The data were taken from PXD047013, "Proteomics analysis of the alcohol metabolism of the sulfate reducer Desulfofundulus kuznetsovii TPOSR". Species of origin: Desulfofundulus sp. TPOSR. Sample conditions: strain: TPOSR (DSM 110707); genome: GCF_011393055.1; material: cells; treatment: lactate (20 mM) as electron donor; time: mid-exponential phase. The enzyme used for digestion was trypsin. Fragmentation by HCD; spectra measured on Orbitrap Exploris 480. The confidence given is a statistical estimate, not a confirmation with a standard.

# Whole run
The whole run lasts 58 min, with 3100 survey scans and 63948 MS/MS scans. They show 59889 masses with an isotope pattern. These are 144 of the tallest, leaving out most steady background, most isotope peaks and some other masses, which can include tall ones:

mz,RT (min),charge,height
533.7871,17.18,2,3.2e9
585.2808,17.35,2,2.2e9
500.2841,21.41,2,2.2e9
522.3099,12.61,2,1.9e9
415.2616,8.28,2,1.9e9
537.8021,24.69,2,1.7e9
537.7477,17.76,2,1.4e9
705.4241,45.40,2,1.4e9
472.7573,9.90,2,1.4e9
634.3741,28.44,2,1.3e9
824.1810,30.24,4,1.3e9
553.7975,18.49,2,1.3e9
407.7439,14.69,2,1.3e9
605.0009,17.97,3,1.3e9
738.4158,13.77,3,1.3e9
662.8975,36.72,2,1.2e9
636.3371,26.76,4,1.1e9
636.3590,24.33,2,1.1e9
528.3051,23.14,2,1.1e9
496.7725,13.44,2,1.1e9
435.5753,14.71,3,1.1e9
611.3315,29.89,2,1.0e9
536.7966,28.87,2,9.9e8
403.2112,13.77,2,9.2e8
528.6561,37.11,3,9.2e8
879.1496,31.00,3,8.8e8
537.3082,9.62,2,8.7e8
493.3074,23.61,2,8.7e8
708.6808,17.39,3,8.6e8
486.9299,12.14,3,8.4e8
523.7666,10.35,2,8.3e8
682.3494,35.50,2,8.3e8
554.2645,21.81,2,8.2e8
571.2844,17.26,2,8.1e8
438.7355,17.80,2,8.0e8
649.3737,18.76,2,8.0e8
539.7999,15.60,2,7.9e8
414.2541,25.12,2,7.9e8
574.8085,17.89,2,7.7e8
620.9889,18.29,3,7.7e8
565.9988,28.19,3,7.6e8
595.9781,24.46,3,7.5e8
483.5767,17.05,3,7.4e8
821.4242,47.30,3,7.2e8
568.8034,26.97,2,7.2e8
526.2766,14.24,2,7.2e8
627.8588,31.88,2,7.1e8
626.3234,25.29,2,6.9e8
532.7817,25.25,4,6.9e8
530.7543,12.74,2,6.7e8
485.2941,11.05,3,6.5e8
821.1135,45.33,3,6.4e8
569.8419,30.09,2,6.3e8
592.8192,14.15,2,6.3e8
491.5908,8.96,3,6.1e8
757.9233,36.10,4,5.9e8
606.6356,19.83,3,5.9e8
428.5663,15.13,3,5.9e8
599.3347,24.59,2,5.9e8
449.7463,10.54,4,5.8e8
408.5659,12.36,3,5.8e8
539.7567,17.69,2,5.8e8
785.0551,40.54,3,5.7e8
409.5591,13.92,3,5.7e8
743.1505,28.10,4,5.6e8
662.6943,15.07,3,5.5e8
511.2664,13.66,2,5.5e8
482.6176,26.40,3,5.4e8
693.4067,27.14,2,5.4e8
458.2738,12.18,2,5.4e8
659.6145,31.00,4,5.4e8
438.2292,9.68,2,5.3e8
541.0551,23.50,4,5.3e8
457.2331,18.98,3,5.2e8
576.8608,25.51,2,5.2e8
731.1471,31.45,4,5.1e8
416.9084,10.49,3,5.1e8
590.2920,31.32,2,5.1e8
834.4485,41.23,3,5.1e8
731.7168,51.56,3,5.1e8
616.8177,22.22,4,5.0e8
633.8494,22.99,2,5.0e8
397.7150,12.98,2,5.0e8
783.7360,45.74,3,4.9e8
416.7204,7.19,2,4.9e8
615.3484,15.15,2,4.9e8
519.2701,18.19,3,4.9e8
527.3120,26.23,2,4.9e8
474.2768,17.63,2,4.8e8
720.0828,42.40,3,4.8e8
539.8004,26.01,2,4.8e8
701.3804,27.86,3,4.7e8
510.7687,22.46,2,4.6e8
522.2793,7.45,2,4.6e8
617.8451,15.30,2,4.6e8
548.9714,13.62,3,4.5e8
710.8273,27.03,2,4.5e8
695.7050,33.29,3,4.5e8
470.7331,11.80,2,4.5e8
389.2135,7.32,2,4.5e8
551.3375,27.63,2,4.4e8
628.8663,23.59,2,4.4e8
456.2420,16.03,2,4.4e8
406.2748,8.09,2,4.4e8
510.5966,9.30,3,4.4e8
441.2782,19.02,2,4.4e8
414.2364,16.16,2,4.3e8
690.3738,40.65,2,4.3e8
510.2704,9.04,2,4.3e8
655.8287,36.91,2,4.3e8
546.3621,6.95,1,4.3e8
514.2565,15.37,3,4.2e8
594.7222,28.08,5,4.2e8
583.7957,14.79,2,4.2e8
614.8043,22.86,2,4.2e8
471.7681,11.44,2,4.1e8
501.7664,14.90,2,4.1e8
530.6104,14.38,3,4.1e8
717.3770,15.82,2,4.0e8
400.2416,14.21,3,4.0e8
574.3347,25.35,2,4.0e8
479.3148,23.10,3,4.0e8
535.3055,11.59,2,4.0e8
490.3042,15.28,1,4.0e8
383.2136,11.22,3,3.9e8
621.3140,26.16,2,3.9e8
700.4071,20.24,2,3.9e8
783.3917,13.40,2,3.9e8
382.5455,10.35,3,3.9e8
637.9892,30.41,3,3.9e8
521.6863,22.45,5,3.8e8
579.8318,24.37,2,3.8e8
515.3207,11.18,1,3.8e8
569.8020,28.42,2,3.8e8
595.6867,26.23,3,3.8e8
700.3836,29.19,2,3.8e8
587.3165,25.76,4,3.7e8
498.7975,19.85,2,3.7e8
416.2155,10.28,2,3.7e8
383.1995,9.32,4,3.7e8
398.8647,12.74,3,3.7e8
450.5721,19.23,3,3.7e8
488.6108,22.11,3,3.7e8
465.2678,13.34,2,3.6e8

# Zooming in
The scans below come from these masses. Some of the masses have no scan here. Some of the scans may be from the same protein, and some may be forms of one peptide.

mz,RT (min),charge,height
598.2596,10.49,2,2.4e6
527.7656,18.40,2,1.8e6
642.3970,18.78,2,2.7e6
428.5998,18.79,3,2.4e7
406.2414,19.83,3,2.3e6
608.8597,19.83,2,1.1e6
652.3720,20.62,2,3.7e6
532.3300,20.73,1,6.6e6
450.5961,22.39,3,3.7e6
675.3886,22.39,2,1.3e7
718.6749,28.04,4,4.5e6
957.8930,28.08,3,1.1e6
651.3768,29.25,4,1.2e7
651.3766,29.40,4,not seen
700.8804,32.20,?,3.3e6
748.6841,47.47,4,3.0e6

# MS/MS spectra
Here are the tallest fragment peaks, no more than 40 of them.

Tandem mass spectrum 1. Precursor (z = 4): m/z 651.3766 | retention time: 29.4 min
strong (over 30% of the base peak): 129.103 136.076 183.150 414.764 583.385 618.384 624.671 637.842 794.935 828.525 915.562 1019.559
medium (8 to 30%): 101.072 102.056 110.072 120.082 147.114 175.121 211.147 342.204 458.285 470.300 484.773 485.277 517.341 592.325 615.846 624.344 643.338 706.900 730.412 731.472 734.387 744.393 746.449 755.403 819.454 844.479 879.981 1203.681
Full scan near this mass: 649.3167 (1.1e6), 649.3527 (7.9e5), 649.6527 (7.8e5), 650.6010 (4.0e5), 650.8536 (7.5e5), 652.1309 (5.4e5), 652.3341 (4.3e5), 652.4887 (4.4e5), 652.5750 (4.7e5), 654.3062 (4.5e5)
Ranking: {"KIEVIYSGELAKQEVSPITTAVVK": "high"}
Source protein: D-3-phosphoglycerate dehydrogenase (SAMN02745219_03140, A0A1M6LFM6, Desulfofundulus thermosubterraneus)
Ion assignments:
  147.114 y1
  517.341 y5
  618.384 y6
  731.472 y7
  828.525 y8
  414.764 y8++
  915.562 y9
  458.285 y9++
  470.300 b4
  583.385 b5
  746.449 b6
  1019.559 b9
  1203.681 b11
  730.412 b13++
  794.935 b14++
  844.479 b15++
  592.325 b16+++
  624.671 b17+++
  819.454 b23+++
  129.103 y1-H2O
  183.150 int. PI-CO
  211.147 int. PI
  342.204 int. IEV
  485.277 int. KQEV
  101.072 immonium Q
  102.056 immonium E
  136.076 immonium Y

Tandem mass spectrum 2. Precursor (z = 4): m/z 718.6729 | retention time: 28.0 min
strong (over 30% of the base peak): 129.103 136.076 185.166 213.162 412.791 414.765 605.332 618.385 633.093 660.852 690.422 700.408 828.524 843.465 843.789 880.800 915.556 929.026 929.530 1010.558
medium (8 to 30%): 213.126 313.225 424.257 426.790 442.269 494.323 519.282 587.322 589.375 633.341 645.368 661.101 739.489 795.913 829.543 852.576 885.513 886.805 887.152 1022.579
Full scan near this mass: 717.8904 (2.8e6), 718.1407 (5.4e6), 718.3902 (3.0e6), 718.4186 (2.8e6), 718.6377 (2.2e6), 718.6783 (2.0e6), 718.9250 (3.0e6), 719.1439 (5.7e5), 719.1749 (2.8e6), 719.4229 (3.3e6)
Against scan 1, the neutral mass is about 269.19 Da heavier. Recurring here: that scan's y6, y8, y8++ and y9. Moved by the same mass, divided by the ion's charge: scan 1's b4 to 739.489 (b6 here), b5 to 852.576 (b7 here), b14++ to 929.530 (b16++ here).
Ranking: {"IRKIEVIYSGELAKQEVSPITTAVVK": "fairly high"}
Source protein: D-3-phosphoglycerate dehydrogenase (SAMN02745219_03140, A0A1M6LFM6, Desulfofundulus thermosubterraneus)
Ion assignments:
  618.385 y6
  828.524 y8
  414.765 y8++
  915.556 y9
  885.513 y17++
  929.026 y18++
  1010.558 y19++
  739.489 b6
  852.576 b7
  426.790 b7++
  929.530 b16++
  1022.579 b18++
  129.103 y1-H2O
  313.225 int. LAK
  442.269 int. ELAK
  136.076 immonium Y

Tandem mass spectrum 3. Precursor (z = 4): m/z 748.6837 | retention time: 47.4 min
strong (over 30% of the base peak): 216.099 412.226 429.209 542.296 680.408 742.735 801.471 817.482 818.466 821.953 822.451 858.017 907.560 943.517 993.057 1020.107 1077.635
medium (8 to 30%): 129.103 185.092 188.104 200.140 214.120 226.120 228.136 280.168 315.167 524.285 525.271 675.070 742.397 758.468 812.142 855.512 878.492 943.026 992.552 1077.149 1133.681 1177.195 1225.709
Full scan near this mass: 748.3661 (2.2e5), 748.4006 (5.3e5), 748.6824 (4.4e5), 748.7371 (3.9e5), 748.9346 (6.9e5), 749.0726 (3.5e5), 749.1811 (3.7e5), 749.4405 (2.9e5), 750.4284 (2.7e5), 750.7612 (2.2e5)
Ranking: {"NTVNIPSINPQVLSAVRPYLGLAEKLGK": "fairly high"}
Source protein: D-3-phosphoglycerate dehydrogenase (SAMN02745219_03140, A0A1M6LFM6, Desulfofundulus thermosubterraneus)
Ion assignments:
  758.468 y7
  801.471 y15++
  858.017 y16++
  907.560 y17++
  1020.107 y19++
  680.408 y19+++
  1133.681 y21++
  1177.195 y22++
  1225.709 y23++
  817.482 y23+++
  216.099 b2
  315.167 b3
  429.209 b4
  542.296 b5
  129.103 y1-H2O
  524.285 b5-H2O
  525.271 b5-NH3
  822.451 b8-NH3
  188.104 a2
  185.092 int. PS
  200.140 int. NI-CO
  214.120 int. VN
  226.120 int. PQ
  228.136 int. NI

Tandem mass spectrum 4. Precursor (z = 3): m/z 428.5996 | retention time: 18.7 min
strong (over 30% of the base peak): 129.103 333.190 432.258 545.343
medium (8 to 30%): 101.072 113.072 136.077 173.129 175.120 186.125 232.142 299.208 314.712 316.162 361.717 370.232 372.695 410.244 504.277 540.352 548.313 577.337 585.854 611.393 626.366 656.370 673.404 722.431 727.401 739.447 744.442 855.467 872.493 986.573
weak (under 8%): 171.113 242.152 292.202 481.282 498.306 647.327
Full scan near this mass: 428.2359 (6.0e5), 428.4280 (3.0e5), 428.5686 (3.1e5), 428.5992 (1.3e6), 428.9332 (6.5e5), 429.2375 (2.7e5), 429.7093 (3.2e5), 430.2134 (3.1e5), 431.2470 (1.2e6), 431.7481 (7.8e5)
Ranking: {"LGKLQAQLVTGR": "high"}
Source protein: D-3-phosphoglycerate dehydrogenase (SAMN02745219_03140, A0A1M6LFM6, Desulfofundulus thermosubterraneus)
Ion assignments:
  175.120 y1
  232.142 y2
  333.190 y3
  432.258 y4
  545.343 y5
  673.404 y6
  744.442 y7
  872.493 y8
  585.854 y11++
  171.113 b2
  299.208 b3
  540.352 b5
  611.393 b6
  739.447 b7
  370.232 b7++
  316.162 y3-NH3
  656.370 y6-NH3
  727.401 y7-NH3
  855.467 y8-NH3
  577.337 y11-NH3++
  722.431 b7-NH3
  361.717 b7-NH3++
  186.125 int. GK
  242.152 int. LQ
  101.072 immonium Q

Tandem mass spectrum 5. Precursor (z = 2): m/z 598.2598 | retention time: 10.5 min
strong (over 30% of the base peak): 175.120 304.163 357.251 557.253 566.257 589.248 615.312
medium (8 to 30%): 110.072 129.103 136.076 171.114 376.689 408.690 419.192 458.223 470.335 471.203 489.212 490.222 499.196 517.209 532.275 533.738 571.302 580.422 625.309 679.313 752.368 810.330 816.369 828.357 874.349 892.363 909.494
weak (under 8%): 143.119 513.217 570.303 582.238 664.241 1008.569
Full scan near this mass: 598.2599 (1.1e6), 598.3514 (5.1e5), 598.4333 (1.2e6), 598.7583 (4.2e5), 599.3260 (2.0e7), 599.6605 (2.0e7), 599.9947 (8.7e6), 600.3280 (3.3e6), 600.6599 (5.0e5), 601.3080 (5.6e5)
Ranking: {"ESYHM[+15.9949]IDER": "high"}
Source protein: D-3-phosphoglycerate dehydrogenase (SAMN02745219_03140, A0A1M6LFM6, Desulfofundulus thermosubterraneus)
Ion assignments:
  175.120 y1
  304.163 y2
  419.192 y3
  532.275 y4
  679.313 y5
  816.369 y6
  408.690 y6++
  490.222 y7++
  533.738 y8++
  517.209 b4
  664.241 b5
  892.363 b7
  615.312 y5-CH4SO
  752.368 y6-CH4SO
  376.689 y6-CH4SO++
  458.223 y7-CH4SO++
  499.196 b4-H2O
  828.357 b7-CH4SO
  874.349 b7-H2O
  489.212 a4
  566.257 prec-CH4SO++
  589.248 prec-H2O++
  513.217 int. HM[+15.9949]ID
  110.072 immonium H
  136.076 immonium Y

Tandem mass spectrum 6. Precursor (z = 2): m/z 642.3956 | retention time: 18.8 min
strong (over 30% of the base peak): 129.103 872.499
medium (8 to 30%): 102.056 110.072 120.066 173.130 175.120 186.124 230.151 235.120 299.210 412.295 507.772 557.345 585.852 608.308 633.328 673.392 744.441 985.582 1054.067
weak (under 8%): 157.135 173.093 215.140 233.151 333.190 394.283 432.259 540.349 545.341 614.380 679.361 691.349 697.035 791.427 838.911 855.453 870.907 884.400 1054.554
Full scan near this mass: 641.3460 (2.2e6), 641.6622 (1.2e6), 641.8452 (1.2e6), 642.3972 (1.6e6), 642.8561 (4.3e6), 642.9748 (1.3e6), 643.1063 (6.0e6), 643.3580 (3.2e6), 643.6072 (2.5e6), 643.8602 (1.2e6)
The same neutral mass as scan 4, in a different charge state and at about the same time. Recurring here: that scan's b5, y1, y3, y4, y5, y7, y8 and y11++.
Ranking: {"LGKLQAQLVTGR": "high"}
Source protein: D-3-phosphoglycerate dehydrogenase (SAMN02745219_03140, A0A1M6LFM6, Desulfofundulus thermosubterraneus)
Ion assignments:
  175.120 y1
  333.190 y3
  432.259 y4
  545.341 y5
  744.441 y7
  872.499 y8
  985.582 y9
  557.345 y10++
  585.852 y11++
  299.210 b3
  412.295 b4
  540.349 b5
  394.283 b4-H2O

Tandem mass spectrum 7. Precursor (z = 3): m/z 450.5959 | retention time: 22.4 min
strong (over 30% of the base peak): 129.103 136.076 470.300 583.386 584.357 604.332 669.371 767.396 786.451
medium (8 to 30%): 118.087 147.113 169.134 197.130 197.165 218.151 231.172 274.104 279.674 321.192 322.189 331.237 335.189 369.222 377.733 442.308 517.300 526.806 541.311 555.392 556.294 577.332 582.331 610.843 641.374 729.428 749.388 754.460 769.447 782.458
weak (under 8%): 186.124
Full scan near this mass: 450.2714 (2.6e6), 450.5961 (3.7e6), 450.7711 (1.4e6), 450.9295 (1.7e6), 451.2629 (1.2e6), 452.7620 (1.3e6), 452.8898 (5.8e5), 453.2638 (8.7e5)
Relative to scan 1, this peptide measures about 1252.71 Da lighter. Shared peaks include that scan's b4, b5 and y1.
Ranking: {"KIEVIYSGELAK": "high"}
Source protein: D-3-phosphoglycerate dehydrogenase (SAMN02745219_03140, A0A1M6LFM6, Desulfofundulus thermosubterraneus)
Ion assignments:
  147.113 y1
  218.151 y2
  331.237 y3
  517.300 y5
  604.332 y6
  767.396 y7
  470.300 b4
  583.386 b5
  129.103 y1-H2O
  749.388 y7-H2O
  729.428 b6-NH3
  442.308 a4
  555.392 a5
  274.104 int. SGE
  136.076 immonium Y

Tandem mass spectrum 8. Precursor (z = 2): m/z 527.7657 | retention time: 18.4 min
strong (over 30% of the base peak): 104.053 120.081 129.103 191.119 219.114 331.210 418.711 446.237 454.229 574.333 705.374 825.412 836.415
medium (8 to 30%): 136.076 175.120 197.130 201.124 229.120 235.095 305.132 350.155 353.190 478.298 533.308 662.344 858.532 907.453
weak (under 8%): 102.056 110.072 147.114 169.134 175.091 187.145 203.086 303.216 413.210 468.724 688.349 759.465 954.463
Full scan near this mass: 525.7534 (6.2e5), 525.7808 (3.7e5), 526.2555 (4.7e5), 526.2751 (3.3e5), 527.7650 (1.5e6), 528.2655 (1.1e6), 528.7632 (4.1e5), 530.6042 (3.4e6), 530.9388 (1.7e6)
Ranking: {"FAMMKDGVR": "high"}
Source protein: D-3-phosphoglycerate dehydrogenase (SAMN02745219_03140, A0A1M6LFM6, Desulfofundulus thermosubterraneus)
Ion assignments:
  175.120 y1
  331.210 y3
  446.237 y4
  574.333 y5
  705.374 y6
  353.190 y6++
  836.415 y7
  418.711 y7++
  907.453 y8
  454.229 y8++
  219.114 b2
  350.155 b3
  688.349 y6-NH3
  191.119 a2
  175.091 int. AM-CO
  203.086 int. AM
  104.053 immonium M
  120.081 immonium F

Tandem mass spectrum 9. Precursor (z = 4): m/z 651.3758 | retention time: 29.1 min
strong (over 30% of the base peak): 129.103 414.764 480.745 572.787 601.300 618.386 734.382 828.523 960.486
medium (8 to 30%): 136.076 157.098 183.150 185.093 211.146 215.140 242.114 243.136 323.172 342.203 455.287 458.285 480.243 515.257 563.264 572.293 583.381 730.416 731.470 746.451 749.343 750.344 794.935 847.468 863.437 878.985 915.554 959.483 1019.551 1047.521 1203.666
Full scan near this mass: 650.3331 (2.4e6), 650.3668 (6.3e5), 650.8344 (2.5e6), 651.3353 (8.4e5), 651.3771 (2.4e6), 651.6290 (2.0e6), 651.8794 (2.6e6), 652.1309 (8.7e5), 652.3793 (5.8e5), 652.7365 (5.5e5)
The same precursor as scan 1 and at about the same time. Shared peaks include scan 1's b13++, b14++, y6, y7, y8, y8++, y9 and y9++.
Ranking: {"KIEVIYSGELAKQEVSPITTAVVK": "fairly high"}
Source protein: D-3-phosphoglycerate dehydrogenase (SAMN02745219_03140, A0A1M6LFM6, Desulfofundulus thermosubterraneus)
Ion assignments:
  618.386 y6
  731.470 y7
  828.523 y8
  414.764 y8++
  915.554 y9
  458.285 y9++
  583.381 b5
  746.451 b6
  1019.551 b9
  1203.666 b11
  730.416 b13++
  794.935 b14++
  129.103 y1-H2O
  878.985 b16-H2O++
  342.203 int. IEV
  455.287 int. IEVI
  136.076 immonium Y

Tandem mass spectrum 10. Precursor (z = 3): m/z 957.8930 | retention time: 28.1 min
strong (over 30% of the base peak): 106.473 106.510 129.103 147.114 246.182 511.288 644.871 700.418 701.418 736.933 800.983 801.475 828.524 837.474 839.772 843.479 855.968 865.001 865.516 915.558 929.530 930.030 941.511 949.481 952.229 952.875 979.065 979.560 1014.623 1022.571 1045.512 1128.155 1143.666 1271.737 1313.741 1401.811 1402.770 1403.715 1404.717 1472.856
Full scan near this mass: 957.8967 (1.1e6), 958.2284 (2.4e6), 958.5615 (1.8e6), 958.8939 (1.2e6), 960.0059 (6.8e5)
Same neutral mass as scan 2, in a different charge state and at about the same time. Shared peaks include that scan's b16++, b18++, y8 and y9.
Ranking: {"IRKIEVIYSGELAKQEVSPITTAVVK": "fairly high"}
Source protein: D-3-phosphoglycerate dehydrogenase (SAMN02745219_03140, A0A1M6LFM6, Desulfofundulus thermosubterraneus)
Ion assignments:
  147.114 y1
  246.182 y2
  828.524 y8
  915.558 y9
  1014.623 y10
  1143.666 y11
  1271.737 y12
  700.418 y13++
  644.871 b11++
  1401.811 b12
  701.418 b12++
  1472.856 b13
  736.933 b13++
  800.983 b14++
  865.001 b15++
  929.530 b16++
  979.065 b17++
  1022.571 b18++
  1313.741 b24++
  129.103 y1-H2O
  952.229 prec-NH3+++
  930.030 b16++ iso1
  979.560 b17++ iso1

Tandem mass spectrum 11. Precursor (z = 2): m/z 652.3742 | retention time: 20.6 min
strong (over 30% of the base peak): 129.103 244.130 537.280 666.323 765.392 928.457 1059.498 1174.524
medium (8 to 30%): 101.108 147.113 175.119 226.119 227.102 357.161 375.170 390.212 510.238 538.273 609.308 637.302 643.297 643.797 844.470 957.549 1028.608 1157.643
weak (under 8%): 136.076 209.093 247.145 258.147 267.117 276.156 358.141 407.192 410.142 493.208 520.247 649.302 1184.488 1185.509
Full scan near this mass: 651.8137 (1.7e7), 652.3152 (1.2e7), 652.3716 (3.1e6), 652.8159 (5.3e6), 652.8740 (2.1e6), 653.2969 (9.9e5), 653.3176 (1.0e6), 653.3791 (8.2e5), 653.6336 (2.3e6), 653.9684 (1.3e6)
Ranking: {"SAVRPYLGLAEK": "medium"}
Source protein: D-3-phosphoglycerate dehydrogenase (SAMN02745219_03140, A0A1M6LFM6, Desulfofundulus thermosubterraneus), if the peptide is right
Ion assignments:
  147.113 y1
  276.156 y2
  258.147 b3
  844.470 b8
  957.549 b9
  1028.608 b10
  1157.643 b11
  129.103 y1-H2O
  101.108 immonium K
  136.076 immonium Y

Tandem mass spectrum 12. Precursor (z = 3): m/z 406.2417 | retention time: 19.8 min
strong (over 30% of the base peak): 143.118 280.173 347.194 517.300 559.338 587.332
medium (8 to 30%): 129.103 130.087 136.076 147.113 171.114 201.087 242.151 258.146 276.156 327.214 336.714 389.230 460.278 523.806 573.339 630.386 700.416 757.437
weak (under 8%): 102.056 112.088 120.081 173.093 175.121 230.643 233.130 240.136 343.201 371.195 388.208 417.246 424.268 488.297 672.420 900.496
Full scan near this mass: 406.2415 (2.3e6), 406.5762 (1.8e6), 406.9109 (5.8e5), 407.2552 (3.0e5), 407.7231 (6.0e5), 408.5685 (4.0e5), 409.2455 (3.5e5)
Ranking: {"AVRPYLGLAEK": "high"}
Source protein: D-3-phosphoglycerate dehydrogenase (SAMN02745219_03140, A0A1M6LFM6, Desulfofundulus thermosubterraneus)
Ion assignments:
  147.113 y1
  276.156 y2
  347.194 y3
  460.278 y4
  230.643 y4++
  517.300 y5
  630.386 y6
  523.806 y9++
  573.339 y10++
  171.114 b2
  327.214 b3
  424.268 b4
  587.332 b5
  700.416 b6
  757.437 b7
  129.103 y1-H2O
  130.087 y1-NH3
  258.146 y2-H2O
  143.118 a2
  559.338 a5
  672.420 a6
  173.093 int. AE-CO
  201.087 int. AE
  242.151 int. GLA
  371.195 int. GLAE
  102.056 immonium E
  112.088 immonium R-NH3
  136.076 immonium Y

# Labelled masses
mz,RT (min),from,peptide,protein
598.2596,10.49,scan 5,ESYHM[+15.9949]IDER,D-3-phosphoglycerate dehydrogenase (A0A1M6LFM6)
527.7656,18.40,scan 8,FAMMKDGVR,D-3-phosphoglycerate dehydrogenase (A0A1M6LFM6)
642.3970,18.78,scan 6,LGKLQAQLVTGR,D-3-phosphoglycerate dehydrogenase (A0A1M6LFM6)
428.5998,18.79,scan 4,LGKLQAQLVTGR,D-3-phosphoglycerate dehydrogenase (A0A1M6LFM6)
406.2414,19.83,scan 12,AVRPYLGLAEK,D-3-phosphoglycerate dehydrogenase (A0A1M6LFM6)
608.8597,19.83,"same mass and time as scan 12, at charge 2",AVRPYLGLAEK,D-3-phosphoglycerate dehydrogenase (A0A1M6LFM6)
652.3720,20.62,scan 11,SAVRPYLGLAEK (uncertain),"D-3-phosphoglycerate dehydrogenase (A0A1M6LFM6), if the peptide is right"
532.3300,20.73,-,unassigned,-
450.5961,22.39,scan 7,KIEVIYSGELAK,D-3-phosphoglycerate dehydrogenase (A0A1M6LFM6)
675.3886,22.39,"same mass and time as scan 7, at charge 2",KIEVIYSGELAK,D-3-phosphoglycerate dehydrogenase (A0A1M6LFM6)
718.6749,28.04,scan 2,IRKIEVIYSGELAKQEVSPITTAVVK,D-3-phosphoglycerate dehydrogenase (A0A1M6LFM6)
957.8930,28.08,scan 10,IRKIEVIYSGELAKQEVSPITTAVVK,D-3-phosphoglycerate dehydrogenase (A0A1M6LFM6)
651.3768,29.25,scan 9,KIEVIYSGELAKQEVSPITTAVVK,D-3-phosphoglycerate dehydrogenase (A0A1M6LFM6)
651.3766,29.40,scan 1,KIEVIYSGELAKQEVSPITTAVVK,D-3-phosphoglycerate dehydrogenase (A0A1M6LFM6)
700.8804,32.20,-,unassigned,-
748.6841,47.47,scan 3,NTVNIPSINPQVLSAVRPYLGLAEKLGK,D-3-phosphoglycerate dehydrogenase (A0A1M6LFM6)

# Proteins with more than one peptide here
- Scans 1, 2, 3, 4, 5, 6, 7, 8, 9, 10 and 12: 8 peptides of D-3-phosphoglycerate dehydrogenase (SAMN02745219_03140, A0A1M6LFM6, Desulfofundulus thermosubterraneus). These scans cover residues 208-216, 218-226 and 310-372 of its 527 residues. Scan 11 may belong here too.